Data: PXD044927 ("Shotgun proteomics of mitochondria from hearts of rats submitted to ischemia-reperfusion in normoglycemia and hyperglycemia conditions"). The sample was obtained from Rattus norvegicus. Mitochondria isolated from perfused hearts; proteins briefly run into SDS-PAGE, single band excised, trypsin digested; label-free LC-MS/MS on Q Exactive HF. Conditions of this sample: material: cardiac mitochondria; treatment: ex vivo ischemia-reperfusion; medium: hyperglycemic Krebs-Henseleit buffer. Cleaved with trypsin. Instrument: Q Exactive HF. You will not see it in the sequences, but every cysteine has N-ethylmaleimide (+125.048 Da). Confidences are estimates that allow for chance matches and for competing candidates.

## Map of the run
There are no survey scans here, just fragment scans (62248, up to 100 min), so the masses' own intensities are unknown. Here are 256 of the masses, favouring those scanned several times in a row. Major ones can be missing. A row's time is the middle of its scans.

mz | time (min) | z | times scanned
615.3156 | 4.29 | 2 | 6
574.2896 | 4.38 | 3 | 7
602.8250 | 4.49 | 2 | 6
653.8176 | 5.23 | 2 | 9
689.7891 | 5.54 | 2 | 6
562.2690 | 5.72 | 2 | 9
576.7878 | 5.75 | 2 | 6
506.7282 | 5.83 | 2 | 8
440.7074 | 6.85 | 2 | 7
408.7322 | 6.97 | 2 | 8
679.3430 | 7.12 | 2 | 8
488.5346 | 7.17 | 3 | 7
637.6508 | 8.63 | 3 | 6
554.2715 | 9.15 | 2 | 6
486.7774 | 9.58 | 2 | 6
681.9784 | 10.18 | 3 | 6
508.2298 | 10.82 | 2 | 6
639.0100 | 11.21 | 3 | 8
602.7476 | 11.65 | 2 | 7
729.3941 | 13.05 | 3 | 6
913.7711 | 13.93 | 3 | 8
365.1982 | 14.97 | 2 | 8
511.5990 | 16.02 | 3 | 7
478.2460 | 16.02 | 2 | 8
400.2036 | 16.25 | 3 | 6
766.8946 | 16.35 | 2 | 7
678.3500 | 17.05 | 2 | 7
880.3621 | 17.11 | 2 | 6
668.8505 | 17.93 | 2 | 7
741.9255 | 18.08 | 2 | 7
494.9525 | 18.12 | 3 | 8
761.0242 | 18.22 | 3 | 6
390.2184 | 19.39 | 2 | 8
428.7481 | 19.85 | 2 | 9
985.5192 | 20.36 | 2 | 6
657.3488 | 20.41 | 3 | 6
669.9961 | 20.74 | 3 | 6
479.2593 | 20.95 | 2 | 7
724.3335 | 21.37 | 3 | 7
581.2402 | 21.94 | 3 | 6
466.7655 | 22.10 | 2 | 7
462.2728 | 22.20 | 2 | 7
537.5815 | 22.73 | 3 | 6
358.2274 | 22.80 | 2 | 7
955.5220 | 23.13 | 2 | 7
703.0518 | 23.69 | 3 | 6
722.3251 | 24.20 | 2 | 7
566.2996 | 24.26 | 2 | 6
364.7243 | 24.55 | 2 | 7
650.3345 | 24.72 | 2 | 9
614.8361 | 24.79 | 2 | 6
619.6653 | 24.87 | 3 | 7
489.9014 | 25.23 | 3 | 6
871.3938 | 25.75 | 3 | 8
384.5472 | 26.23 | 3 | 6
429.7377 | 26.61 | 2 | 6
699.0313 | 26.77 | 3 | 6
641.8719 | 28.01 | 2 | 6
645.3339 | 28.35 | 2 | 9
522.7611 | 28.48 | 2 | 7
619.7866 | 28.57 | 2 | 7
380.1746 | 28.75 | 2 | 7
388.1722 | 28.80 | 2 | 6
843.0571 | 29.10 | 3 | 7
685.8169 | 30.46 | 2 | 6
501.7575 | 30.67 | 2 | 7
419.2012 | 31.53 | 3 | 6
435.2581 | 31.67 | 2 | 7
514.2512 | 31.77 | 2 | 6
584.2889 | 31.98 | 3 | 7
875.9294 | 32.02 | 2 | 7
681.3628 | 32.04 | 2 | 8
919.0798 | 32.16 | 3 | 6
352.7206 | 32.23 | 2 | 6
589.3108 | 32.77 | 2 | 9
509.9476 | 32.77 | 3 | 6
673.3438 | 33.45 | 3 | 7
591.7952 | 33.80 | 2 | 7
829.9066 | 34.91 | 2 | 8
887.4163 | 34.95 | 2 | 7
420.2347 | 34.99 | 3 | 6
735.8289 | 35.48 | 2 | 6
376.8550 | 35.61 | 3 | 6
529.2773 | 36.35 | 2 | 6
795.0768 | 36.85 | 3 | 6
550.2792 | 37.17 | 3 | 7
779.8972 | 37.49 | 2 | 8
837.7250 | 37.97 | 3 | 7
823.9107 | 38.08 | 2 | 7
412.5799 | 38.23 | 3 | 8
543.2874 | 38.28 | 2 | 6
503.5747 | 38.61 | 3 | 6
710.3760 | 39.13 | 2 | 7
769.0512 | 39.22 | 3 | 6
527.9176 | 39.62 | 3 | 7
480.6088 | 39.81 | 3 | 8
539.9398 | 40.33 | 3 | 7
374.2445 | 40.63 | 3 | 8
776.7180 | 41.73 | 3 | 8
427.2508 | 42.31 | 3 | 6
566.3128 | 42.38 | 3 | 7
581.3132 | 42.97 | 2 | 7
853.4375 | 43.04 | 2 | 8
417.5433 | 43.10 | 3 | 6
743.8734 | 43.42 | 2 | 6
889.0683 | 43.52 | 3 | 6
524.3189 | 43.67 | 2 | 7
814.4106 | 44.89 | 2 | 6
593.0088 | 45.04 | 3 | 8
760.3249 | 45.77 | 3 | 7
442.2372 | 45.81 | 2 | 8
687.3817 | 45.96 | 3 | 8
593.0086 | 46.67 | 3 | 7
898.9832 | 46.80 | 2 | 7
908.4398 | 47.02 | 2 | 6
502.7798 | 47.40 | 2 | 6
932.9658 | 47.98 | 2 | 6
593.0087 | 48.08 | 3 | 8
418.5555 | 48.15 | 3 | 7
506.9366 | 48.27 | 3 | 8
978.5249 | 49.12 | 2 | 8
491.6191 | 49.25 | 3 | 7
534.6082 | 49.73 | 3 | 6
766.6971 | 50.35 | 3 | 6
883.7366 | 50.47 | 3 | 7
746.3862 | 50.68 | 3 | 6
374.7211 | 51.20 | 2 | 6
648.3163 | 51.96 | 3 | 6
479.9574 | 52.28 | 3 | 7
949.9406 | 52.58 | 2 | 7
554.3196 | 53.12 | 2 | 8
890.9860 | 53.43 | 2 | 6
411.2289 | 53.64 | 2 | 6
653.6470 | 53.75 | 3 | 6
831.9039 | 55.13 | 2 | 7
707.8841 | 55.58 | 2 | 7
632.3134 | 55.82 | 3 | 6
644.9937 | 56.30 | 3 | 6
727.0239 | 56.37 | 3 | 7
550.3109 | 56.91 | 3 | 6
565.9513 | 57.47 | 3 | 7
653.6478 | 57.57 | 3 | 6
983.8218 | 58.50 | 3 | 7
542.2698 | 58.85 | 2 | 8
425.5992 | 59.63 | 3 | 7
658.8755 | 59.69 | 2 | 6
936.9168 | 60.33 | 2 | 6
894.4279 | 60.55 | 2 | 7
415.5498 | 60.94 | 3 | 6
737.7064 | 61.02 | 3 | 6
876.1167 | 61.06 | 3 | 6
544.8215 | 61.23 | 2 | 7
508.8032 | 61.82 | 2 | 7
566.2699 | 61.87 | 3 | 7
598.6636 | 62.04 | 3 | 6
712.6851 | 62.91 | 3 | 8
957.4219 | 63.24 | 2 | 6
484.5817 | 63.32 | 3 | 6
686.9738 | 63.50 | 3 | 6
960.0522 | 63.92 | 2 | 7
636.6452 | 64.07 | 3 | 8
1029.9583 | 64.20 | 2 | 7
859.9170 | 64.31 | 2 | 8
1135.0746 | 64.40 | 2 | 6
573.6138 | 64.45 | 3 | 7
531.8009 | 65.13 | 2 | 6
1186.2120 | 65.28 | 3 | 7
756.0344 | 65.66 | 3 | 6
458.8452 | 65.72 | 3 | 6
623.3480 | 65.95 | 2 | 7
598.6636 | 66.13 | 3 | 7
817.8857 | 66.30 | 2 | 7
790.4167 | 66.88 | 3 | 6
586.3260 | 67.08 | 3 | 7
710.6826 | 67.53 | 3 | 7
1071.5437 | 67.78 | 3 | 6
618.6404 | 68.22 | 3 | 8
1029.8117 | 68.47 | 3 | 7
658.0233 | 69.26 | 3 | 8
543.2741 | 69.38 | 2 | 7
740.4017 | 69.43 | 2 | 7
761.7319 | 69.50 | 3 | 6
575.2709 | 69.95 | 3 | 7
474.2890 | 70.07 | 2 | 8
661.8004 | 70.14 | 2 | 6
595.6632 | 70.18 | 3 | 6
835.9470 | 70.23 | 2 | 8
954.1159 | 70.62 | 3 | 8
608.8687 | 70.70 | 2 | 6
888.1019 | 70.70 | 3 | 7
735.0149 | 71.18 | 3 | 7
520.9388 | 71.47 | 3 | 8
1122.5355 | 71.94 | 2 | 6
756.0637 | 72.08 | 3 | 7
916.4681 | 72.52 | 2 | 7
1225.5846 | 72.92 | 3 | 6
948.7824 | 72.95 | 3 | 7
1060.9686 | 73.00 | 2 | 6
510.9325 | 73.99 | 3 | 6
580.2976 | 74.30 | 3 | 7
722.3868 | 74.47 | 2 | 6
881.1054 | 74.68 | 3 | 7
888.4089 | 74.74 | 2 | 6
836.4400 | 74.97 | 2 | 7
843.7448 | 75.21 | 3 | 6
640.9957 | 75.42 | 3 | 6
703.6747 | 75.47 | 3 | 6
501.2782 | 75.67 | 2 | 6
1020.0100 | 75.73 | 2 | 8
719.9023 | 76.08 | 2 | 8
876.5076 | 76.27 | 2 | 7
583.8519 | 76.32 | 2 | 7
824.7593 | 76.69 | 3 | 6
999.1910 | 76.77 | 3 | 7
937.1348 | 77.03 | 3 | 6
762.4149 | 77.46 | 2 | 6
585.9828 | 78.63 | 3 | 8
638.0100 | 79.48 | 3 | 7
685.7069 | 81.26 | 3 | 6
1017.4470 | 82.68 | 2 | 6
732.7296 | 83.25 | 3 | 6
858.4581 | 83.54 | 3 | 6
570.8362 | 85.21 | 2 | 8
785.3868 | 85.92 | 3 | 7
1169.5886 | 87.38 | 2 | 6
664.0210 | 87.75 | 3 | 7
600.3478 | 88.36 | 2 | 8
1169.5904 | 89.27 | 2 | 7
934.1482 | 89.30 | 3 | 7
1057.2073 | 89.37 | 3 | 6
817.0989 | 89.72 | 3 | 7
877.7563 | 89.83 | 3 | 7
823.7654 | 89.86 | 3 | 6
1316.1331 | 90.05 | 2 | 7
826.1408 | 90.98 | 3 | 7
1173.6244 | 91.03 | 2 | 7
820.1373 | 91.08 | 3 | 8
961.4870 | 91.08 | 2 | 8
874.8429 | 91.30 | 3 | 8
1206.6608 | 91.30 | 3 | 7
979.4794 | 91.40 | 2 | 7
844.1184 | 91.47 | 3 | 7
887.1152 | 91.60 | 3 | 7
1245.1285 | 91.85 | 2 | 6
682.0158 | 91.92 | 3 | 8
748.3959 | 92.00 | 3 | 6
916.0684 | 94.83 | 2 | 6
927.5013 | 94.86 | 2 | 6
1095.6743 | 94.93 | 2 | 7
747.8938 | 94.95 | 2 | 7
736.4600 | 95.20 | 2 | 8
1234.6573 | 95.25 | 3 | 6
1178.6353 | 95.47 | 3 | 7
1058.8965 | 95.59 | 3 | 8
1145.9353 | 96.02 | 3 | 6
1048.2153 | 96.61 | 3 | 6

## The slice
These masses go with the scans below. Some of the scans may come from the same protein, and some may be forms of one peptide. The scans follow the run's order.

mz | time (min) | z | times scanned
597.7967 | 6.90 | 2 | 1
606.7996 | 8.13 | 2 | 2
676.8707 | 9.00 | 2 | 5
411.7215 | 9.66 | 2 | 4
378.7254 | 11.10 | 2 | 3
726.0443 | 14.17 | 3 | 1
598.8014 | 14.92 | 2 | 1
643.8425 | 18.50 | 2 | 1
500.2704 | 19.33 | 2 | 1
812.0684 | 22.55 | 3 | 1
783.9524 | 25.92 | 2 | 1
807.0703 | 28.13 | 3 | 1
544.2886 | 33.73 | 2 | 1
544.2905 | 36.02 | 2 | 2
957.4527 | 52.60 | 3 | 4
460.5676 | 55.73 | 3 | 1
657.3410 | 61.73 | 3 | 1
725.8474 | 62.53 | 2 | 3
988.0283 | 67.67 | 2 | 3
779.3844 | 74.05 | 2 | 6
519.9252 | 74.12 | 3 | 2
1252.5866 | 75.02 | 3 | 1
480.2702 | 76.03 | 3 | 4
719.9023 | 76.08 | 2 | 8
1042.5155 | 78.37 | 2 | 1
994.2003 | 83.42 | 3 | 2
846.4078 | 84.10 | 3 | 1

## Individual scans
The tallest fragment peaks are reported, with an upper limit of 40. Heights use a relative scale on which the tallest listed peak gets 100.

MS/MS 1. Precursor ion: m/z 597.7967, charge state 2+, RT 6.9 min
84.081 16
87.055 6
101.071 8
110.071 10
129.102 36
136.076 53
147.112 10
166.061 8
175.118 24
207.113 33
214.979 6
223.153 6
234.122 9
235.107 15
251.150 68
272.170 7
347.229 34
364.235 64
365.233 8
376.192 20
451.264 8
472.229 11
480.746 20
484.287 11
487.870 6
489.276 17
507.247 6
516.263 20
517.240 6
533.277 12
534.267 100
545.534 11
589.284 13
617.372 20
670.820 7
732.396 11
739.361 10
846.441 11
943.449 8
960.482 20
Candidate: YANNDKLSNR (confidence 99%)
Protein: Large ribosomal subunit protein bL28m (Mrpl28, A6HD89)
Annotated peaks:
| m/z | ion |
|---|---|
| 84.08 | immonium K-17 |
| 87.06 | immonium N |
| 136.08 | immonium Y |
| 175.12 | y(1) |
| 207.11 | a(2) |
| 235.11 | b(2) |
| 376.19 | y(3) |
| 472.23 | y(8)-17^2+ |
| 480.75 | y(8)^2+ |
| 489.28 | y(4) |
| 516.26 | y(9)^2+ |
| 589.28 | p-17^2+ |
| 617.37 | y(5) |
| 732.40 | y(6) |
| 846.44 | y(7) |
| 943.45 | y(8)-17 |
| 960.48 | y(8) |

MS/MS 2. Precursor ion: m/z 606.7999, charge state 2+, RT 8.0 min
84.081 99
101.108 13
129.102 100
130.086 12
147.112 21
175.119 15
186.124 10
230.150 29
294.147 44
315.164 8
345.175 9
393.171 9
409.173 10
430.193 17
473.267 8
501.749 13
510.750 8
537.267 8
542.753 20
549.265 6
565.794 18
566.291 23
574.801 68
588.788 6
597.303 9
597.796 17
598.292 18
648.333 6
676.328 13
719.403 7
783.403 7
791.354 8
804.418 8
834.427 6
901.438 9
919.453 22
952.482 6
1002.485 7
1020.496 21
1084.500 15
Candidate: KGEDFVKN[+0.9840]M[+15.9949]K (confidence 99%)
Protein: Malate dehydrogenase, mitochondrial (Mdh2, P04636)
Annotated peaks:
| m/z | ion |
|---|---|
| 84.08 | immonium K-17 |
| 101.11 | a(1) |
| 129.10 | y(1)-18 |
| 130.09 | y(1)-17 |
| 147.11 | y(1) |
| 186.12 | b(2) |
| 230.15 | y(2)-64 |
| 294.15 | y(2) |
| 315.16 | b(3) |
| 345.18 | y(3)-64 |
| 409.17 | y(3) |
| 430.19 | b(4) |
| 473.27 | y(4)-64 |
| 510.75 | y(9)-64^2+ |
| 537.27 | y(4) |
| 542.75 | y(9)^2+ |
| 574.80 | p-64^2+ |
| 597.80 | p-18^2+ |
| 598.29 | p-17^2+ |
| 648.33 | a(6) |
| 676.33 | b(6) |
| 719.40 | y(6)-64 |
| 783.40 | y(6) |
| 804.42 | b(7) |
| 901.44 | b(8)-18 |
| 919.45 | b(8) |
| 1002.49 | b(9)-64 |
| 1020.50 | y(9)-64 |
| 1084.50 | y(9) |

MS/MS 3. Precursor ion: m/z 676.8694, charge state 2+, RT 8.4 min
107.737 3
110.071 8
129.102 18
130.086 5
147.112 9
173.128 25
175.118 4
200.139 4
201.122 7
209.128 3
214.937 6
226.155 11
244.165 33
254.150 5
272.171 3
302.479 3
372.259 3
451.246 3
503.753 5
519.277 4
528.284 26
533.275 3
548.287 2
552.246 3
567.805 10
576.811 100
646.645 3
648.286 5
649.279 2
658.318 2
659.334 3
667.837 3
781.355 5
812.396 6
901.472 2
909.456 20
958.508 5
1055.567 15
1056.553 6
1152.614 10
Candidate: SLPPGHYTQKPK (confidence 99%)
Protein: OCIA domain-containing protein 1 (Ociad1, Q5XIG4)
Annotated peaks:
| m/z | ion |
|---|---|
| 110.07 | immonium H |
| 129.10 | y(1)-18 |
| 130.09 | y(1)-17 |
| 147.11 | y(1) |
| 173.13 | a(2) |
| 201.12 | b(2) |
| 226.16 | y(2)-18 |
| 244.17 | y(2) |
| 372.26 | y(3) |
| 451.25 | y(7)^2+ |
| 519.28 | y(9)-18^2+ |
| 528.28 | y(9)^2+ |
| 567.81 | y(10)-18^2+ |
| 576.81 | y(10)^2+ |
| 958.51 | y(8) |
| 1055.57 | y(9) |
| 1152.61 | y(10) |

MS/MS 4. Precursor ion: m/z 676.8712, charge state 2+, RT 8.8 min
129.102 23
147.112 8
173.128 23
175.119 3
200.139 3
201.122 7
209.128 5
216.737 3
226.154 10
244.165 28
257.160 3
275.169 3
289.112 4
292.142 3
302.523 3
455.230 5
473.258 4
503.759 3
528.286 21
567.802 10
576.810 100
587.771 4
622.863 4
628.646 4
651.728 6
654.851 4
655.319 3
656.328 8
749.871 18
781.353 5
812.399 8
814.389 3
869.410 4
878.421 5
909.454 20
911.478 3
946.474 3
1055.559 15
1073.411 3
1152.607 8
The same precursor as scan 3 and at about the same time. The peaks in common include that scan's b(2), y(1), y(2), y(9), y(9)^2+, y(10) and y(10)^2+.
Candidate: SLPPGHYTQKPK (confidence 90%)
Protein: OCIA domain-containing protein 1 (Ociad1, Q5XIG4)
Annotated peaks:
| m/z | ion |
|---|---|
| 129.10 | y(1)-18 |
| 147.11 | y(1) |
| 173.13 | a(2) |
| 201.12 | b(2) |
| 226.15 | y(2)-18 |
| 244.17 | y(2) |
| 257.16 | internal-QK |
| 292.14 | internal-PGH |
| 528.29 | y(9)^2+ |
| 567.80 | y(10)-18^2+ |
| 576.81 | y(10)^2+ |
| 1055.56 | y(9) |
| 1152.61 | y(10) |

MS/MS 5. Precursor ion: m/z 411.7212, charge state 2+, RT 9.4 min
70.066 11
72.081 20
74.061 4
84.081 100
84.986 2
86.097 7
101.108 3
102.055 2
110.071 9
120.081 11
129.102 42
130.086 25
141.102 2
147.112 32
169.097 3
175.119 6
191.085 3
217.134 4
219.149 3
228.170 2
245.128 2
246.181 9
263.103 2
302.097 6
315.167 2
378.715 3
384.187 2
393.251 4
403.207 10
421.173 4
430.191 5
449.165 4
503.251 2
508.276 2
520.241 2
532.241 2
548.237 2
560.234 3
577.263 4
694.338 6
Relative to scan 2, this peptide measures about 390.16 Da lighter. The peaks in common include scan 2's b(3), b(4) and y(1). Shifted by that mass: scan 2's y(6) to 393.25 (y(3) here), y(9) to 694.34 (y(6) here).
Candidate: KGEDFVK (confidence 99%)
Protein: Malate dehydrogenase, mitochondrial (Mdh2, P04636)
Annotated peaks:
| m/z | ion |
|---|---|
| 72.08 | immonium V |
| 84.08 | immonium K-17 |
| 101.11 | a(1) |
| 102.06 | immonium E |
| 120.08 | immonium F |
| 129.10 | y(1)-18 |
| 130.09 | y(1)-17 |
| 147.11 | y(1) |
| 169.10 | b(2)-17 |
| 228.17 | y(2)-18 |
| 246.18 | y(2) |
| 302.10 | internal-GED |
| 315.17 | b(3) |
| 393.25 | y(3) |
| 403.21 | p-17^2+ |
| 430.19 | b(4) |
| 449.17 | internal-GEDF |
| 508.28 | y(4) |
| 560.23 | b(5)-17 |
| 577.26 | b(5) |
| 694.34 | y(6) |

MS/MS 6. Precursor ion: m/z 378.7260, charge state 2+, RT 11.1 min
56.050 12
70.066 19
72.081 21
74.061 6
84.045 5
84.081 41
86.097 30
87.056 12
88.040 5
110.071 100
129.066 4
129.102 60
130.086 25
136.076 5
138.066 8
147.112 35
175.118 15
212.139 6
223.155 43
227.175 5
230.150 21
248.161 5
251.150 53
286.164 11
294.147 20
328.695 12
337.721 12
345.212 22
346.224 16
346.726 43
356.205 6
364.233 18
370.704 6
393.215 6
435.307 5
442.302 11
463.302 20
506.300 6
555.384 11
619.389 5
Candidate: KPVPGMK (confidence 60%)
Protein: Small muscular protein (Smpx, Q925F0), if the peptide is right
Annotated peaks:
| m/z | ion |
|---|---|
| 70.07 | immonium P |
| 72.08 | immonium V |
| 84.08 | immonium K-17 |
| 129.10 | y(1)-18 |
| 130.09 | y(1)-17 |
| 147.11 | y(1) |

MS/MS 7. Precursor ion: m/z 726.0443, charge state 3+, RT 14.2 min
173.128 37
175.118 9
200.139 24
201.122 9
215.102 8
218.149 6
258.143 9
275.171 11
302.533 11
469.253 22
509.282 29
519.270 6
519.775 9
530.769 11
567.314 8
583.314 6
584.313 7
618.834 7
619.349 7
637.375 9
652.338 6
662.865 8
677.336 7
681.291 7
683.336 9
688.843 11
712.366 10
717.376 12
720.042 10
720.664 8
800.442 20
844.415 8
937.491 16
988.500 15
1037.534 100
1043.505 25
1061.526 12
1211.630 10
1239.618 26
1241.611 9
Candidate: SLEEERTPTPVHYKPHGAK (confidence 90%)
Protein: Large ribosomal subunit protein bL28m (Mrpl28, A6HD89)
Annotated peaks:
| m/z | ion |
|---|---|
| 173.13 | a(2) |
| 200.14 | y(2)-18 |
| 201.12 | b(2) |
| 218.15 | y(2) |
| 258.14 | y(3)-17 |
| 275.17 | y(3) |
| 469.25 | y(8)^2+ |
| 509.28 | y(5) |
| 567.31 | y(10)^2+ |
| 637.38 | y(6) |
| 688.84 | b(12)^2+ |
| 720.04 | p-18^3+ |
| 800.44 | y(7) |
| 937.49 | y(8) |
| 988.50 | y(17)^2+ |
| 1043.51 | b(9) |
| 1211.63 | a(11) |
| 1239.62 | b(11) |

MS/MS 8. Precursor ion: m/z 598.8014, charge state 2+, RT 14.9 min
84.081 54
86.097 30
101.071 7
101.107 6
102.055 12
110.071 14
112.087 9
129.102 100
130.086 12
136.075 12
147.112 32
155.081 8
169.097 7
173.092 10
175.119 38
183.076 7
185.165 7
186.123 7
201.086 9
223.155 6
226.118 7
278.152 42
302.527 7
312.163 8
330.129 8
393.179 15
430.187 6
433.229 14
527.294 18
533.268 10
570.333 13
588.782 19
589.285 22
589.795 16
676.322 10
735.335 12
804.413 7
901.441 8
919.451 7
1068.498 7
Against scan 2, the neutral mass is about 16.00 Da lighter. Shared peaks include scan 2's b(2), b(4), b(6), b(8) and y(1). Shifted by that mass: scan 2's y(2) to 278.15, y(3) to 393.18, y(9) to 1068.50.
Candidate: KGEDFVKN[+0.9840]MK (confidence 99%)
Protein: Malate dehydrogenase, mitochondrial (Mdh2, P04636)
Annotated peaks:
| m/z | ion |
|---|---|
| 84.08 | immonium K-17 |
| 101.11 | a(1) |
| 102.06 | immonium E |
| 129.10 | y(1)-18 |
| 130.09 | y(1)-17 |
| 147.11 | y(1) |
| 169.10 | b(2)-17 |
| 186.12 | b(2) |
| 278.15 | y(2) |
| 393.18 | y(3) |
| 430.19 | b(4) |
| 589.80 | p-18^2+ |
| 676.32 | b(6) |
| 901.44 | b(8)-18 |
| 919.45 | b(8) |
| 1068.50 | y(9) |

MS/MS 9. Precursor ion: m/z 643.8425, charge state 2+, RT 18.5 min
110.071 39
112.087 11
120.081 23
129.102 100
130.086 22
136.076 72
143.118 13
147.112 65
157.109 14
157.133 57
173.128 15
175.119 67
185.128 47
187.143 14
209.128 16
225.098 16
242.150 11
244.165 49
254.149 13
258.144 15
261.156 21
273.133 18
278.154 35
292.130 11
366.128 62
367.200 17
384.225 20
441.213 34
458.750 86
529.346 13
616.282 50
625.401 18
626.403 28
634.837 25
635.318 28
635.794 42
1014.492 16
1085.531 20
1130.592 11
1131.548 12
Candidate: no peptide assigned

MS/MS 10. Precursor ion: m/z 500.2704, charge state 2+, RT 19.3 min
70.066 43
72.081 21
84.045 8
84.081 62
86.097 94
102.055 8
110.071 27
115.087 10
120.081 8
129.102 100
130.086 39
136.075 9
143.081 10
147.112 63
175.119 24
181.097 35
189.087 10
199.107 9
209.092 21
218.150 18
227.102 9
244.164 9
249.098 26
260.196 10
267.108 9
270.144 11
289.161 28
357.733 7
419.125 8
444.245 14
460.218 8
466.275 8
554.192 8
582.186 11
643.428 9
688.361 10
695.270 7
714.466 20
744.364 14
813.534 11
Candidate: AAIYDKYR (confidence 30%)
Protein: Large ribosomal subunit protein bL28m (Mrpl28, A6HD89), if the peptide is right
Annotated peaks:
| m/z | ion |
|---|---|
| 84.08 | immonium K-17 |
| 86.10 | immonium L/I |
| 115.09 | a(2) |
| 136.08 | immonium Y |
| 143.08 | b(2) |
| 175.12 | y(1) |
| 466.28 | y(3) |
| 744.36 | y(5) |

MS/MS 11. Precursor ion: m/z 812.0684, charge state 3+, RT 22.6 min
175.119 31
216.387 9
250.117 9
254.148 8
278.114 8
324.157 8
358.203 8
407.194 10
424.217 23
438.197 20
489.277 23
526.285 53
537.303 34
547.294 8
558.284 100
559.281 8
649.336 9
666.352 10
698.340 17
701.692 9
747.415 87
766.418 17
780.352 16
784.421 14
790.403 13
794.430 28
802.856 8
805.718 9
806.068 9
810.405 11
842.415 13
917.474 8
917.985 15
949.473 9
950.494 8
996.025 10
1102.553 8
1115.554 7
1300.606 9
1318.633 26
Candidate: ESYGVTLSHKTDPSVRPM[+15.9949]QER via the M+1 peak (confidence 85%)
Protein: OCIA domain-containing protein 1 (Ociad1, Q5XIG4)
Annotated peaks:
| m/z | ion |
|---|---|
| 175.12 | y(1) |
| 407.19 | internal-SYGV |
| 526.29 | y(9)-64^2+ |
| 558.28 | y(9)^2+ |
| 790.40 | p-64^3+ |
| 842.42 | y(14)^2+ |
| 949.47 | y(16)^2+ |
| 1102.55 | b(10) |
| 1115.55 | y(9) |
| 1300.61 | b(12)-18 |
| 1318.63 | b(12) |

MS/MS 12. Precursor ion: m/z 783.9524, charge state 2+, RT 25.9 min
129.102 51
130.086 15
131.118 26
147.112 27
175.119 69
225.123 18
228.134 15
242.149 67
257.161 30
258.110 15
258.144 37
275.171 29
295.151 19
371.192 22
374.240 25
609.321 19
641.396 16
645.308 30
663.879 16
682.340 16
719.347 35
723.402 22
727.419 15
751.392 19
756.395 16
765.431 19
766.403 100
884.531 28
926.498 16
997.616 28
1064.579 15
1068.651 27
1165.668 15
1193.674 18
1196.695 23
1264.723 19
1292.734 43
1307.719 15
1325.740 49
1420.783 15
Candidate: LQEQALSRPAVVQK (confidence 99%)
Protein: Large ribosomal subunit protein bL28m (Mrpl28, A6HD89)
Annotated peaks:
| m/z | ion |
|---|---|
| 129.10 | y(1)-18 |
| 130.09 | y(1)-17 |
| 147.11 | y(1) |
| 225.12 | b(2)-17 |
| 228.13 | internal-VQ |
| 242.15 | b(2) |
| 257.16 | y(2)-18 |
| 258.11 | internal-QE |
| 258.14 | y(2)-17 |
| 275.17 | y(2) |
| 371.19 | b(3) |
| 374.24 | y(3) |
| 641.40 | y(6) |
| 727.42 | y(13)^2+ |
| 884.53 | y(8) |
| 926.50 | b(8) |
| 997.62 | y(9) |
| 1068.65 | y(10) |
| 1165.67 | a(11) |
| 1193.67 | b(11) |
| 1196.70 | y(11) |
| 1292.73 | b(12) |
| 1325.74 | y(12) |
| 1420.78 | b(13) |

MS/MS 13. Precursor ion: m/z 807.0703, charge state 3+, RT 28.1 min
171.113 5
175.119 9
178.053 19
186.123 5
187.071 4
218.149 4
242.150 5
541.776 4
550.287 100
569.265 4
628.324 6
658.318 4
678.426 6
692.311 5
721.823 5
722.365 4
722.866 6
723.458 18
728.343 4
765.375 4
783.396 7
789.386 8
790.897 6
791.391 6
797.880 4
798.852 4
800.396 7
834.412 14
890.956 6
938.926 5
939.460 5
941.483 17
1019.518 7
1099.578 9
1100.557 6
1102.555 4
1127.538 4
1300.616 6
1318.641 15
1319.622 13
Candidate: ESYGVTLSHKTDPSVRPMQER via the M+2 peak (confidence 90%)
Protein: OCIA domain-containing protein 1 (Ociad1, Q5XIG4)
Annotated peaks:
| m/z | ion |
|---|---|
| 175.12 | y(1) |
| 541.78 | y(9)-17^2+ |
| 550.29 | y(9)^2+ |
| 658.32 | y(11)^2+ |
| 722.37 | y(12)^2+ |
| 722.87 | y(12)^2+ 13C |
| 790.90 | y(13)^2+ |
| 791.39 | y(13)^2+ 13C |
| 800.40 | p-18^3+ |
| 834.41 | y(14)^2+ |
| 890.96 | y(15)^2+ |
| 941.48 | y(16)^2+ |
| 1019.52 | y(18)^2+ |
| 1099.58 | y(9) |
| 1102.56 | b(10) |
| 1300.62 | b(12)-18 |
| 1318.64 | b(12) |

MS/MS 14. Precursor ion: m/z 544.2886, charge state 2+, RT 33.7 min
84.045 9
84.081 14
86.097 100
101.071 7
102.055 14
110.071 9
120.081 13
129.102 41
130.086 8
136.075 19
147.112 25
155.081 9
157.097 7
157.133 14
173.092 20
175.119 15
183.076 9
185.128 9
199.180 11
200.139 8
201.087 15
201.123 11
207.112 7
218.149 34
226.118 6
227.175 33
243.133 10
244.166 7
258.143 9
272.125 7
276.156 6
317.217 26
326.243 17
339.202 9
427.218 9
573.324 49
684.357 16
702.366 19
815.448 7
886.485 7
Candidate: EAALEPSLEK via the M+1 peak (confidence 90%)
Protein: Growth hormone-inducible transmembrane protein (Ghitm, Q5XIA8)
Annotated peaks:
| m/z | ion |
|---|---|
| 84.05 | immonium E-18 |
| 84.08 | immonium K-17 |
| 86.10 | immonium L/I |
| 102.06 | a(1) |
| 129.10 | y(1)-18 |
| 130.09 | y(1)-17 |
| 147.11 | y(1) |
| 157.13 | internal-AL-28 |
| 173.09 | a(2) |
| 183.08 | b(2)-18 |
| 185.13 | internal-AL |
| 201.09 | b(2) |
| 201.12 | internal-SL |
| 243.13 | internal-LE |
| 258.14 | y(2)-18 |
| 272.13 | b(3) |
| 276.16 | y(2) |
| 427.22 | internal-LEPS |
| 573.32 | y(5) |
| 684.36 | y(6)-18 |
| 702.37 | y(6) |
| 815.45 | y(7) |
| 886.49 | y(8) |

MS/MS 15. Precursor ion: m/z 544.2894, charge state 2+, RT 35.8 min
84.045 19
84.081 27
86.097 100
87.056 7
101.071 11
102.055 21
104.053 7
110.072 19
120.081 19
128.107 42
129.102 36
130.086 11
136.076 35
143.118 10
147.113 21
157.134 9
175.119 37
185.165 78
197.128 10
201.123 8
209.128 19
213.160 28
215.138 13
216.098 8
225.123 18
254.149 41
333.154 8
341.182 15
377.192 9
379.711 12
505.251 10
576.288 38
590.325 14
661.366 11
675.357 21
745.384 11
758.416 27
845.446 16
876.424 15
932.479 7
Candidate: unknown

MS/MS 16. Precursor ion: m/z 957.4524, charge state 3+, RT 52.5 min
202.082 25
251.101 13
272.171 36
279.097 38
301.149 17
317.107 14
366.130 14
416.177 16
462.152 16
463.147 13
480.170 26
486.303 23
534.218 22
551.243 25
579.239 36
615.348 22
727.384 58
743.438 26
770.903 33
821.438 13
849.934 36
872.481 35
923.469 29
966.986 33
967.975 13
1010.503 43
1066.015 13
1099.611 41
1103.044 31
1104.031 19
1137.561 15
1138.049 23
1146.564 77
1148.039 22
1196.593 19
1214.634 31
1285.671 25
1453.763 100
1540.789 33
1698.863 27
Candidate: YDSNVSGQSSFGTSPAADNIEKETLPR (confidence 99%)
Protein: OCIA domain-containing protein 1 (Ociad1, Q5XIG4)
Annotated peaks:
| m/z | ion |
|---|---|
| 202.08 | internal-SN |
| 251.10 | a(2) |
| 272.17 | y(2) |
| 279.10 | b(2) |
| 301.15 | internal-SNV |
| 317.11 | internal-DSN |
| 366.13 | b(3) |
| 416.18 | internal-DSNV |
| 463.15 | b(4)-17 |
| 480.17 | b(4) |
| 486.30 | y(4) |
| 551.24 | a(5) |
| 579.24 | b(5) |
| 615.35 | y(5) |
| 727.38 | y(13)^2+ |
| 743.44 | y(6) |
| 770.90 | y(14)^2+ |
| 849.93 | y(16)^2+ |
| 872.48 | y(7) |
| 923.47 | y(17)^2+ |
| 966.99 | y(18)^2+ |
| 1010.50 | y(19)^2+ |
| 1066.02 | y(20)-17^2+ |
| 1099.61 | y(9) |
| 1103.04 | y(21)^2+ |
| 1137.56 | y(22)-18^2+ |
| 1138.05 | y(22)-17^2+ |
| 1146.56 | y(22)^2+ |
| 1214.63 | y(10) |
| 1285.67 | y(11) |
| 1453.76 | y(13) |
| 1540.79 | y(14) |
| 1698.86 | y(16) |

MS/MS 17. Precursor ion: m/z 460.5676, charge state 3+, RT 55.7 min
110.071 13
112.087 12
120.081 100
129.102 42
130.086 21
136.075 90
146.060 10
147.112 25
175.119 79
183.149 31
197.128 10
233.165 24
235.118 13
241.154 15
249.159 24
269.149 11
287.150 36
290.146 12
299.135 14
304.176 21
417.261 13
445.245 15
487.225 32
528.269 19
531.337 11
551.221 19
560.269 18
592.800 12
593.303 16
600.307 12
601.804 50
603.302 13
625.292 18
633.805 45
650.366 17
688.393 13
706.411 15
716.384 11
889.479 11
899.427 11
Candidate: IFKEMTGGCLR (confidence 30%)
Protein: Platelet-activating factor acetylhydrolase IB subunit alpha2 (Pafah1b2, A0A8L2R003), if the peptide is right
Annotated peaks:
| m/z | ion |
|---|---|
| 112.09 | immonium R-17 |
| 120.08 | immonium F |
| 175.12 | y(1) |
| 233.17 | a(2) |
| 287.15 | y(4)^2+ |
| 487.23 | y(8)-18^2+ |
| 560.27 | y(9)^2+ |
| 625.29 | y(10)-17^2+ |
| 633.81 | y(10)^2+ |

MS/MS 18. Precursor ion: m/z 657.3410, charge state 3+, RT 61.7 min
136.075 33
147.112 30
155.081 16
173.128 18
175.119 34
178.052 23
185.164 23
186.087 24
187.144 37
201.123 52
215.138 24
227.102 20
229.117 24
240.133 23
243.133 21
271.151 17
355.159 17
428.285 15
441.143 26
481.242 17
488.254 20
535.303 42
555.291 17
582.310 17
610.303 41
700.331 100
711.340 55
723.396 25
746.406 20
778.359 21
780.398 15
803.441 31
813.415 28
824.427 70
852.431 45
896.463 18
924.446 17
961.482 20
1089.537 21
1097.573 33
Candidate: ANVKGYLGPEQLPDCLK (confidence 90%)
Protein: Malate dehydrogenase, mitochondrial (Mdh2, P04636)
Annotated peaks:
| m/z | ion |
|---|---|
| 136.08 | immonium Y |
| 147.11 | y(1) |
| 186.09 | b(2) |
| 355.16 | internal-PEQ |
| 441.14 | internal-PDC |
| 488.25 | y(3) |
| 700.33 | y(5) |
| 746.41 | b(7) |
| 803.44 | b(8) |
| 813.42 | y(6) |
| 924.45 | y(7)-17 |

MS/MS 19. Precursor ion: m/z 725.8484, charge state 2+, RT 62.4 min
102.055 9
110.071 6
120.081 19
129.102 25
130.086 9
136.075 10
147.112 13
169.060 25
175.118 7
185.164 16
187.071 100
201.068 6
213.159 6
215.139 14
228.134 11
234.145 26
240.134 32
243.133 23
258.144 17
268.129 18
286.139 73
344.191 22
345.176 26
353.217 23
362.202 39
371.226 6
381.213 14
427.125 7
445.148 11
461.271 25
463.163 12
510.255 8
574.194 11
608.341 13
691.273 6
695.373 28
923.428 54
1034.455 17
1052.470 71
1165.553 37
Candidate: EGVIECSFVQSK (confidence 99%)
Protein: Malate dehydrogenase, mitochondrial (Mdh2, P04636)
Annotated peaks:
| m/z | ion |
|---|---|
| 102.06 | a(1) |
| 120.08 | immonium F |
| 129.10 | y(1)-18 |
| 130.09 | y(1)-17 |
| 147.11 | y(1) |
| 169.06 | b(2)-18 |
| 185.16 | internal-VI-28 |
| 187.07 | b(2) |
| 213.16 | internal-VI |
| 215.14 | internal-IE-28 |
| 228.13 | internal-VQ |
| 234.15 | y(2) |
| 243.13 | internal-IE |
| 258.14 | a(3) |
| 268.13 | b(3)-18 |
| 286.14 | b(3) |
| 344.19 | y(3)-18 |
| 345.18 | y(3)-17 |
| 362.20 | y(3) |
| 381.21 | b(4)-18 |
| 461.27 | y(4) |
| 463.16 | internal-CSF |
| 510.26 | b(5)-18 |
| 608.34 | y(5) |
| 695.37 | y(6) |
| 923.43 | y(7) |
| 1034.46 | y(8)-18 |
| 1052.47 | y(8) |
| 1165.55 | y(9) |

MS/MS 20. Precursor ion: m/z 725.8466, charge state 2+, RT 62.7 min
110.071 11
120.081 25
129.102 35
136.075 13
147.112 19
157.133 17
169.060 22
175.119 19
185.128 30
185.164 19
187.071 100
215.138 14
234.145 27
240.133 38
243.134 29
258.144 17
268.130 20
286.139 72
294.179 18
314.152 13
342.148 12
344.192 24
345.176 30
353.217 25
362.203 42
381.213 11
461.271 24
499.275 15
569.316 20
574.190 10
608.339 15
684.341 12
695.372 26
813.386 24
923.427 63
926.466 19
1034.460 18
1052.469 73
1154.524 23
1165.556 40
The same precursor as scan 19 and at about the same time. Recurring here: scan 19's y(2), y(3), y(4), y(5), y(6), y(7), y(8) and y(9).
Candidate: EGVIECSFVQSK (confidence 99%)
Protein: Malate dehydrogenase, mitochondrial (Mdh2, P04636)
Annotated peaks:
| m/z | ion |
|---|---|
| 120.08 | immonium F |
| 129.10 | y(1)-18 |
| 147.11 | y(1) |
| 169.06 | b(2)-18 |
| 187.07 | b(2) |
| 215.14 | internal-IE-28 |
| 234.15 | y(2) |
| 243.13 | internal-IE |
| 258.14 | a(3) |
| 268.13 | b(3)-18 |
| 286.14 | b(3) |
| 344.19 | y(3)-18 |
| 345.18 | y(3)-17 |
| 362.20 | y(3) |
| 381.21 | b(4)-18 |
| 461.27 | y(4) |
| 608.34 | y(5) |
| 695.37 | y(6) |
| 923.43 | y(7) |
| 1034.46 | y(8)-18 |
| 1052.47 | y(8) |
| 1165.56 | y(9) |

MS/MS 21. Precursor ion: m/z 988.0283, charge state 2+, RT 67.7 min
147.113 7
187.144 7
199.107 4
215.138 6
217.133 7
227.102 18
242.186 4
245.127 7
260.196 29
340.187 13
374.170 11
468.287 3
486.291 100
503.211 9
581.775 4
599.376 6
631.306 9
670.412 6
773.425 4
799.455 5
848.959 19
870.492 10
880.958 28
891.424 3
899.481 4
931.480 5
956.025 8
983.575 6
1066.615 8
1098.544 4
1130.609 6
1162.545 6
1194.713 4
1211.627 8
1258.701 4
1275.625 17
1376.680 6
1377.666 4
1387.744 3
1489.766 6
Candidate: ITPFEEKM[+15.9949]IAEAIPELK (confidence 99%)
Protein: Malate dehydrogenase, mitochondrial (Mdh2, P04636)
Annotated peaks:
| m/z | ion |
|---|---|
| 147.11 | y(1) |
| 187.14 | a(2) |
| 199.11 | internal-TP |
| 215.14 | b(2) |
| 217.13 | internal-PF-28 |
| 227.10 | internal-PE |
| 242.19 | y(2)-18 |
| 245.13 | internal-PF |
| 260.20 | y(2) |
| 340.19 | internal-IPE |
| 374.17 | internal-PFE |
| 486.29 | y(4) |
| 503.21 | internal-PFEE |
| 599.38 | y(5) |
| 631.31 | internal-PFEEK |
| 670.41 | y(6) |
| 799.46 | y(7) |
| 848.96 | y(15)-64^2+ |
| 870.49 | y(8) |
| 880.96 | y(15)^2+ |
| 899.48 | y(16)-64^2+ |
| 931.48 | y(16)^2+ |
| 956.03 | p-64^2+ |
| 983.58 | y(9) |
| 1066.62 | y(10)-64 |
| 1130.61 | y(10) |
| 1194.71 | y(11)-64 |
| 1258.70 | y(11) |
| 1376.68 | b(12) |
| 1387.74 | y(12) |
| 1489.77 | b(13) |

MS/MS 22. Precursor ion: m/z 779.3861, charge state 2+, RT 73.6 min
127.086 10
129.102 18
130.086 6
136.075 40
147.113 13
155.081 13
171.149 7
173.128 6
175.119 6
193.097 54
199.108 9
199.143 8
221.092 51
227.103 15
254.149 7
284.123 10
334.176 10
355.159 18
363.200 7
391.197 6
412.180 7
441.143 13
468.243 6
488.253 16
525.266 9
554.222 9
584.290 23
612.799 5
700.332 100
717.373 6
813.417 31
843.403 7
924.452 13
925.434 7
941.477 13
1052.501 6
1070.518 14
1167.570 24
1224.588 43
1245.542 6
Against scan 18, this peptide measures about 412.24 Da lighter. The peaks in common include scan 18's y(1), y(5) and y(6). Shifted by that mass: scan 18's b(8) to 391.20 (b(4) here).
Candidate: GYLGPEQLPDCLK (confidence 99%)
Protein: Malate dehydrogenase, mitochondrial (Mdh2, P04636)
Annotated peaks:
| m/z | ion |
|---|---|
| 127.09 | internal-GP-28 |
| 129.10 | y(1)-18 |
| 130.09 | y(1)-17 |
| 136.08 | immonium Y |
| 147.11 | y(1) |
| 155.08 | internal-GP |
| 193.10 | a(2) |
| 199.11 | internal-PE-28 |
| 221.09 | b(2) |
| 227.10 | internal-PE |
| 284.12 | internal-GPE |
| 334.18 | b(3) |
| 355.16 | internal-PEQ |
| 363.20 | a(4) |
| 391.20 | b(4) |
| 412.18 | internal-GPEQ |
| 441.14 | internal-PDC |
| 468.24 | internal-PEQL |
| 488.25 | b(5) |
| 584.29 | y(9)^2+ |
| 612.80 | y(10)^2+ |
| 700.33 | y(5) |
| 813.42 | y(6) |
| 924.45 | y(7)-17 |
| 941.48 | y(7) |
| 1052.50 | b(10)-18 |
| 1070.52 | b(10) |
| 1167.57 | y(9) |
| 1224.59 | y(10) |

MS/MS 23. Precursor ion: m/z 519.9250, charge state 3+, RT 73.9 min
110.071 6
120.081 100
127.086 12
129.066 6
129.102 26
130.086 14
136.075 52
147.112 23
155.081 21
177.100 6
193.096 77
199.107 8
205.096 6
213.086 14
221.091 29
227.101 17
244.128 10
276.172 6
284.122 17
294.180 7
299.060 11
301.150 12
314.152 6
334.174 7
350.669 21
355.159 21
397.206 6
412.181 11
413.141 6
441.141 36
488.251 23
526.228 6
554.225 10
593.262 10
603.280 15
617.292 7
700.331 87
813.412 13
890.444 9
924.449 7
Same neutral mass as scan 22, in a different charge state and at about the same time. Shared peaks include that scan's b(2), b(3), b(5), y(1), y(5) and y(6).
Candidate: GYLGPEQLPDCLK (confidence 99%)
Protein: Malate dehydrogenase, mitochondrial (Mdh2, P04636)
Annotated peaks:
| m/z | ion |
|---|---|
| 127.09 | internal-GP-28 |
| 129.10 | y(1)-18 |
| 130.09 | y(1)-17 |
| 136.08 | immonium Y |
| 147.11 | y(1) |
| 155.08 | internal-GP |
| 193.10 | a(2) |
| 199.11 | internal-PE-28 |
| 213.09 | internal-PD |
| 221.09 | b(2) |
| 227.10 | internal-PE |
| 284.12 | internal-GPE |
| 334.17 | b(3) |
| 350.67 | y(5)^2+ |
| 355.16 | internal-PEQ |
| 397.21 | internal-LGPE |
| 412.18 | internal-GPEQ |
| 441.14 | internal-PDC |
| 488.25 | b(5) |
| 554.23 | internal-LPDC |
| 603.28 | y(4) |
| 617.29 | b(6) |
| 700.33 | y(5) |
| 813.41 | y(6) |
| 924.45 | y(7)-17 |

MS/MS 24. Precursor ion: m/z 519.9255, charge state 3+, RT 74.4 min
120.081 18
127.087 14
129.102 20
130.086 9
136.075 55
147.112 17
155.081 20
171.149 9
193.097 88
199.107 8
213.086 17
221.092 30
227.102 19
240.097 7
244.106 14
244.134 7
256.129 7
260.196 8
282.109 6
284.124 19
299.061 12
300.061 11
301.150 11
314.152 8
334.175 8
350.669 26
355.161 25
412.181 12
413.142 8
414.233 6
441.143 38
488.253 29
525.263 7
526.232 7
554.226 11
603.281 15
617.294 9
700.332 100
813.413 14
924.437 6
Same precursor as scan 23. The peaks in common include scan 23's b(3), b(5), b(6), y(1), y(4), y(5), y(5)^2+ and y(6).
Candidate: GYLGPEQLPDCLK (confidence 99%)
Protein: Malate dehydrogenase, mitochondrial (Mdh2, P04636)
Annotated peaks:
| m/z | ion |
|---|---|
| 127.09 | internal-GP-28 |
| 129.10 | y(1)-18 |
| 130.09 | y(1)-17 |
| 136.08 | immonium Y |
| 147.11 | y(1) |
| 155.08 | internal-GP |
| 193.10 | a(2) |
| 199.11 | internal-PE-28 |
| 213.09 | internal-PD |
| 221.09 | b(2) |
| 227.10 | internal-PE |
| 260.20 | y(2) |
| 284.12 | internal-GPE |
| 334.18 | b(3) |
| 350.67 | y(5)^2+ |
| 355.16 | internal-PEQ |
| 412.18 | internal-GPEQ |
| 441.14 | internal-PDC |
| 488.25 | b(5) |
| 554.23 | internal-LPDC |
| 603.28 | y(4) |
| 617.29 | b(6) |
| 700.33 | y(5) |
| 813.41 | y(6) |

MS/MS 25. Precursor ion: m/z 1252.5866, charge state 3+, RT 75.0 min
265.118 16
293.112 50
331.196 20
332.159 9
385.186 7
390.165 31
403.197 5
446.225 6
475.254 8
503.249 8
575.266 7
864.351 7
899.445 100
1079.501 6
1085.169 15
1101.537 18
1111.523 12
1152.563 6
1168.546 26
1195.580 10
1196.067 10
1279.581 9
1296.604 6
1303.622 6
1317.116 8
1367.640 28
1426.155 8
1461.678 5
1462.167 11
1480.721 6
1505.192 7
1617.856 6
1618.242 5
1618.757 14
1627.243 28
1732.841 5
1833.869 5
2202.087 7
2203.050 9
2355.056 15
Candidate: YEPIPFSASMNESTPTGITDHIAQGPDPNLEDSPK (confidence 99%)
Protein: OCIA domain-containing protein 1 (Ociad1, Q5XIG4)
Annotated peaks:
| m/z | ion |
|---|---|
| 265.12 | a(2) |
| 293.11 | b(2) |
| 331.20 | y(3) |
| 332.16 | internal-PFS |
| 390.17 | b(3) |
| 403.20 | internal-PFSA |
| 446.23 | y(4) |
| 475.25 | a(4) |
| 503.25 | b(4) |
| 575.27 | y(5) |
| 899.45 | y(8) |
| 1101.54 | y(21)^2+ |
| 1111.52 | y(10) |
| 1168.55 | y(11) |
| 1195.58 | y(23)^2+ |
| 1279.58 | y(12)-17 |
| 1296.60 | y(12) |
| 1317.12 | y(25)^2+ |
| 1367.64 | y(13) |
| 1426.16 | y(27)^2+ |
| 1461.68 | y(28)^2+ |
| 1462.17 | y(28)^2+ 13C |
| 1480.72 | y(14) |
| 1505.19 | y(29)^2+ |
| 1618.24 | y(31)-18^2+ |
| 1618.76 | y(31)-18^2+ 13C |
| 1627.24 | y(31)^2+ |
| 1833.87 | y(17) |
| 2202.09 | y(21) |

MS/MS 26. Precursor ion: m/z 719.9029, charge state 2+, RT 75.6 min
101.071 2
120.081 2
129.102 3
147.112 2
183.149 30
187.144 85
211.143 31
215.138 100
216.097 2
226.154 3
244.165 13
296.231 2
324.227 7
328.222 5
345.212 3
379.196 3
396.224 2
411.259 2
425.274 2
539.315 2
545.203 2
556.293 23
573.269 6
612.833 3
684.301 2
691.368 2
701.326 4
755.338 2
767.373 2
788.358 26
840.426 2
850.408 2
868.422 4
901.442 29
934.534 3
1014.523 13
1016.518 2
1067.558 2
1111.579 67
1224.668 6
Candidate: TIIPLISQCTPK (confidence 99%)
Protein: Malate dehydrogenase, mitochondrial (Mdh2, P04636)
Annotated peaks:
| m/z | ion |
|---|---|
| 101.07 | immonium Q |
| 129.10 | y(1)-18 |
| 147.11 | y(1) |
| 183.15 | internal-IP-28 |
| 187.14 | a(2) |
| 211.14 | internal-IP |
| 215.14 | b(2) |
| 216.10 | internal-SQ |
| 226.15 | y(2)-18 |
| 244.17 | y(2) |
| 324.23 | internal-IIP |
| 328.22 | b(3) |
| 345.21 | y(3) |
| 411.26 | internal-PLIS |
| 425.27 | b(4) |
| 539.32 | internal-PLISQ |
| 545.20 | internal-SQCT |
| 556.29 | y(9)^2+ |
| 573.27 | y(4) |
| 612.83 | y(10)^2+ |
| 684.30 | y(5)-17 |
| 701.33 | y(5) |
| 767.37 | internal-PLISQC |
| 788.36 | y(6) |
| 901.44 | y(7) |
| 1014.52 | y(8) |
| 1111.58 | y(9) |
| 1224.67 | y(10) |

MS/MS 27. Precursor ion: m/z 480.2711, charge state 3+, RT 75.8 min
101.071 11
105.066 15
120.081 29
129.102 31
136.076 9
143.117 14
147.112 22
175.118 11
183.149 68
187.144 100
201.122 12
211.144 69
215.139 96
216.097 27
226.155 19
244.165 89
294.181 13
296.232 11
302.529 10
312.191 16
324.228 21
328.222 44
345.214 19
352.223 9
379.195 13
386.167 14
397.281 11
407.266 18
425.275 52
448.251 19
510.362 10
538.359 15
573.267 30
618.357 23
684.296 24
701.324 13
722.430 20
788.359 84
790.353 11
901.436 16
Same neutral mass as scan 26, in a different charge state and at about the same time. Recurring here: that scan's b(4), y(1), y(2), y(3), y(4), y(5), y(6) and y(7).
Candidate: TIIPLISQCTPK (confidence 99%)
Protein: Malate dehydrogenase, mitochondrial (Mdh2, P04636)
Annotated peaks:
| m/z | ion |
|---|---|
| 101.07 | immonium Q |
| 129.10 | y(1)-18 |
| 147.11 | y(1) |
| 183.15 | internal-IP-28 |
| 187.14 | a(2) |
| 201.12 | internal-IS |
| 211.14 | internal-IP |
| 215.14 | b(2) |
| 216.10 | internal-SQ |
| 226.16 | y(2)-18 |
| 244.17 | y(2) |
| 324.23 | internal-IIP |
| 328.22 | b(3) |
| 345.21 | y(3) |
| 386.17 | y(6)-17^2+ |
| 397.28 | a(4) |
| 407.27 | b(4)-18 |
| 425.28 | b(4) |
| 510.36 | a(5) |
| 538.36 | b(5) |
| 573.27 | y(4) |
| 684.30 | y(5)-17 |
| 701.32 | y(5) |
| 788.36 | y(6) |
| 901.44 | y(7) |

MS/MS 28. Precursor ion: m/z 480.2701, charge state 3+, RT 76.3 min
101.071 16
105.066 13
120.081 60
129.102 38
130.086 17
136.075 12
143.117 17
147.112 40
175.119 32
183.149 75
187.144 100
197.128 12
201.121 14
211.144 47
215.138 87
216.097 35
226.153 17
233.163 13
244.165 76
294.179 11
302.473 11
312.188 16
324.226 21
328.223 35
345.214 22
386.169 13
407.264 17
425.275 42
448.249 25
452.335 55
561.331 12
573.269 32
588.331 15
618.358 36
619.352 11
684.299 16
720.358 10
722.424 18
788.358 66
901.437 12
The same neutral mass as scan 26, in a different charge state. The peaks in common include scan 26's b(3), b(4), y(1), y(2), y(3), y(4), y(6) and y(7).
Candidate: TIIPLISQCTPK (confidence 99%)
Protein: Malate dehydrogenase, mitochondrial (Mdh2, P04636)
Annotated peaks:
| m/z | ion |
|---|---|
| 101.07 | immonium Q |
| 129.10 | y(1)-18 |
| 130.09 | y(1)-17 |
| 147.11 | y(1) |
| 183.15 | internal-IP-28 |
| 187.14 | a(2) |
| 197.13 | b(2)-18 |
| 201.12 | internal-IS |
| 211.14 | internal-IP |
| 215.14 | b(2) |
| 216.10 | internal-SQ |
| 226.15 | y(2)-18 |
| 244.17 | y(2) |
| 324.23 | internal-IIP |
| 328.22 | b(3) |
| 345.21 | y(3) |
| 386.17 | y(6)-17^2+ |
| 407.26 | b(4)-18 |
| 425.28 | b(4) |
| 573.27 | y(4) |
| 684.30 | y(5)-17 |
| 788.36 | y(6) |
| 901.44 | y(7) |

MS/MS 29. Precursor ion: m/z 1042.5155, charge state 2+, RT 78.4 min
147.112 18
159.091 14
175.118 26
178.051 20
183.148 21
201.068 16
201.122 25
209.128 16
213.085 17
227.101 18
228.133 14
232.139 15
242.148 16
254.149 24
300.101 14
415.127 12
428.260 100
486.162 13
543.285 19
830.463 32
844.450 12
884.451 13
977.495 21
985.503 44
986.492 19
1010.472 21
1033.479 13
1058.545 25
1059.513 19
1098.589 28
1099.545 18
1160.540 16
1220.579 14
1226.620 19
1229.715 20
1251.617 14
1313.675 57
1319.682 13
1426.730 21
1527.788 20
Candidate: ACADATLSQITNNIDPVGR (confidence 90%)
Protein: Guanine nucleotide-binding protein G(I)/G(S)/G(T) subunit beta-1 (Gnb1, P54311)
Annotated peaks:
| m/z | ion |
|---|---|
| 175.12 | y(1) |
| 232.14 | y(2) |
| 254.15 | internal-PVG |
| 300.10 | b(2) |
| 415.13 | internal-CAD |
| 428.26 | y(4) |
| 486.16 | b(4) |
| 543.29 | y(5) |
| 884.45 | y(8) |
| 985.50 | y(9) |
| 1098.59 | y(10) |
| 1313.68 | y(12) |
| 1527.79 | y(14) |

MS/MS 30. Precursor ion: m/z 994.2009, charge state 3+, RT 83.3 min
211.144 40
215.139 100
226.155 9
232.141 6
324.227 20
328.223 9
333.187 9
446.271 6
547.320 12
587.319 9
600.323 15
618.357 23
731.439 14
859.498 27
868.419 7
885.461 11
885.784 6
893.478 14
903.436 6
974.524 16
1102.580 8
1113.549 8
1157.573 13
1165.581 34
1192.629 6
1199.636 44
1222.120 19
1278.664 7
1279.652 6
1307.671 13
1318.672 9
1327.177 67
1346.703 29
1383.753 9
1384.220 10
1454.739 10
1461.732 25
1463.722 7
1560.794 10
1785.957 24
Relative to scan 27, the neutral mass is about 1541.79 Da heavier. Recurring here: scan 27's b(2) and b(3). Moved by the same mass: scan 27's y(2) to 1785.96 (y(16) here).
Candidate: TIIPLISQCTPKVDFPQDQLATLTGR (confidence 99%)
Protein: Malate dehydrogenase, mitochondrial (Mdh2, P04636)
Annotated peaks:
| m/z | ion |
|---|---|
| 211.14 | internal-IP |
| 215.14 | b(2) |
| 226.16 | internal-PK |
| 232.14 | y(2) |
| 324.23 | internal-IIP |
| 328.22 | b(3) |
| 333.19 | y(3) |
| 446.27 | y(4) |
| 547.32 | y(5) |
| 587.32 | internal-PKVDF |
| 600.32 | y(11)^2+ |
| 618.36 | y(6) |
| 731.44 | y(7) |
| 859.50 | y(8) |
| 893.48 | y(16)^2+ |
| 974.52 | y(9) |
| 1102.58 | y(10) |
| 1113.55 | y(19)-17^2+ |
| 1165.58 | y(20)^2+ |
| 1199.64 | y(11) |
| 1222.12 | y(21)^2+ |
| 1278.66 | y(22)^2+ |
| 1318.67 | y(23)-17^2+ |
| 1327.18 | y(23)^2+ |
| 1346.70 | y(12) |
| 1461.73 | y(13) |
| 1560.79 | y(14) |
| 1785.96 | y(16) |

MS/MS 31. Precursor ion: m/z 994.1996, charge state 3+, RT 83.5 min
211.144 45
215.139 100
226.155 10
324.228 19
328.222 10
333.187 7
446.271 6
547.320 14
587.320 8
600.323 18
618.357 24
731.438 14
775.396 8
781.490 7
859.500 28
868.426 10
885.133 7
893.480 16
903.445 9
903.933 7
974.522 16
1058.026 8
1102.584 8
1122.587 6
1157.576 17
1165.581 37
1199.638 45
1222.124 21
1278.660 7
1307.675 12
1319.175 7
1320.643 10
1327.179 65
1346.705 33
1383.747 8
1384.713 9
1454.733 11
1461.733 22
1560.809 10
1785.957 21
The same precursor as scan 30 and at about the same time. Shared peaks include scan 30's y(13), y(14), y(16), y(16)^2+, y(20)^2+, y(21)^2+, y(22)^2+ and y(23)^2+.
Candidate: TIIPLISQCTPKVDFPQDQLATLTGR (confidence 99%)
Protein: Malate dehydrogenase, mitochondrial (Mdh2, P04636)
Annotated peaks:
| m/z | ion |
|---|---|
| 211.14 | internal-IP |
| 215.14 | b(2) |
| 226.16 | internal-PK |
| 324.23 | internal-IIP |
| 328.22 | b(3) |
| 333.19 | y(3) |
| 446.27 | y(4) |
| 547.32 | y(5) |
| 587.32 | internal-PKVDF |
| 600.32 | y(11)^2+ |
| 618.36 | y(6) |
| 731.44 | y(7) |
| 859.50 | y(8) |
| 885.13 | y(23)^3+ |
| 893.48 | y(16)^2+ |
| 974.52 | y(9) |
| 1058.03 | y(18)^2+ |
| 1102.58 | y(10) |
| 1165.58 | y(20)^2+ |
| 1199.64 | y(11) |
| 1222.12 | y(21)^2+ |
| 1278.66 | y(22)^2+ |
| 1327.18 | y(23)^2+ |
| 1346.71 | y(12) |
| 1461.73 | y(13) |
| 1560.81 | y(14) |
| 1785.96 | y(16) |

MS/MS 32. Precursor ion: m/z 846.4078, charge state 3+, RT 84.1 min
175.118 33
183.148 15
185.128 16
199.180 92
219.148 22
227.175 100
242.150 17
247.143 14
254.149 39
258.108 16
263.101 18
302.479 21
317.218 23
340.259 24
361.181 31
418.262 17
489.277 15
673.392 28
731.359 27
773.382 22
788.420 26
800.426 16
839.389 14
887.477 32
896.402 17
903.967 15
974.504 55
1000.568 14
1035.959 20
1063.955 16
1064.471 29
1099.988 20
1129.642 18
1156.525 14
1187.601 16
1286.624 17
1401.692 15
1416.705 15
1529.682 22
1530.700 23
Candidate: LLLAGYDDFNCNVWDALKADR (confidence 99%)
Protein: Guanine nucleotide-binding protein G(I)/G(S)/G(T) subunit beta-1 (Gnb1, P54311)
Annotated peaks:
| m/z | ion |
|---|---|
| 175.12 | y(1) |
| 185.13 | internal-LA |
| 199.18 | a(2) |
| 227.18 | b(2) |
| 242.15 | internal-LAG |
| 263.10 | internal-DF |
| 340.26 | b(3) |
| 361.18 | y(3) |
| 489.28 | y(4) |
| 673.39 | y(6) |
| 788.42 | y(7) |
| 896.40 | y(14)^2+ |
| 974.50 | y(8) |
| 1063.96 | y(17)^2+ |
| 1187.60 | y(10) |
| 1529.68 | y(12) |

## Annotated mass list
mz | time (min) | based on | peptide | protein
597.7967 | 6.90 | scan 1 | YANNDKLSNR | Mrpl28
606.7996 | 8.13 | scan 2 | KGEDFVKN[+0.9840]M[+15.9949]K | Mdh2
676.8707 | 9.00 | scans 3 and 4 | SLPPGHYTQKPK | Ociad1
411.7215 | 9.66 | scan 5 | KGEDFVK | Mdh2
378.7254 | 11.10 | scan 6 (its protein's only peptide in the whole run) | KPVPGMK (uncertain) | Smpx, if the peptide is right (rests on one peptide)
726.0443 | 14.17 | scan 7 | SLEEERTPTPVHYKPHGAK | Mrpl28
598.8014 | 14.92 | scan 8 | KGEDFVKN[+0.9840]MK | Mdh2
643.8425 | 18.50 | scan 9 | unknown | -
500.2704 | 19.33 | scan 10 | AAIYDKYR (only a guess) | Mrpl28, if the peptide is right
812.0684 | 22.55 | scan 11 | ESYGVTLSHKTDPSVRPM[+15.9949]QER via the M+1 peak | Ociad1
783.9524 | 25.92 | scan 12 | LQEQALSRPAVVQK | Mrpl28
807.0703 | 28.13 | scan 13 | ESYGVTLSHKTDPSVRPMQER via the M+2 peak | Ociad1
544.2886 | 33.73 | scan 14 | EAALEPSLEK via the M+1 peak | Ghitm
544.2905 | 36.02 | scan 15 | unknown | -
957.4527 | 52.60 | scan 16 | YDSNVSGQSSFGTSPAADNIEKETLPR | Ociad1
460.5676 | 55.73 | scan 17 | IFKEMTGGCLR (only a guess) | Pafah1b2, if the peptide is right
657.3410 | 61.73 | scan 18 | ANVKGYLGPEQLPDCLK | Mdh2
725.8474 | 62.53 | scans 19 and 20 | EGVIECSFVQSK | Mdh2
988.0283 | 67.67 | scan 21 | ITPFEEKM[+15.9949]IAEAIPELK | Mdh2
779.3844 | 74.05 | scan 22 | GYLGPEQLPDCLK | Mdh2
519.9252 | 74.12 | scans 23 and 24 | GYLGPEQLPDCLK | Mdh2
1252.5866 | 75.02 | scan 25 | YEPIPFSASMNESTPTGITDHIAQGPDPNLEDSPK | Ociad1
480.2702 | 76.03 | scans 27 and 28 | TIIPLISQCTPK | Mdh2
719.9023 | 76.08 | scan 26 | TIIPLISQCTPK | Mdh2
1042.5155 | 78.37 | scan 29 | ACADATLSQITNNIDPVGR | Gnb1
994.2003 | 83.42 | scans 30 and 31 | TIIPLISQCTPKVDFPQDQLATLTGR | Mdh2
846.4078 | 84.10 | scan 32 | LLLAGYDDFNCNVWDALKADR | Gnb1

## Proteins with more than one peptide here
- Scans 1, 7 and 12: 3 peptides of Large ribosomal subunit protein bL28m (Mrpl28, A6HD89). These scans cover residues 31-49, 91-100 and 238-251 of its 257 residues. Scan 10 may belong here too.
- Scans 2, 5, 8, 18, 19, 20, 21, 22, 23, 24, 26, 27, 28, 30 and 31: 8 peptides of Malate dehydrogenase, mitochondrial (Mdh2, P04636). These scans cover residues 75-91, 204-229, 270-281, 308-324 and 329-338 of its 338 residues.
- Scans 3, 4, 11, 13, 16 and 25: 4 peptides of OCIA domain-containing protein 1 (Ociad1, Q5XIG4). These scans cover residues 122-195 and 210-230 of its 247 residues.
- Scans 29 and 32: 2 peptides of Guanine nucleotide-binding protein G(I)/G(S)/G(T) subunit beta-1 (Gnb1, P54311). These scans cover residues 24-42 and 284-304 of its 340 residues.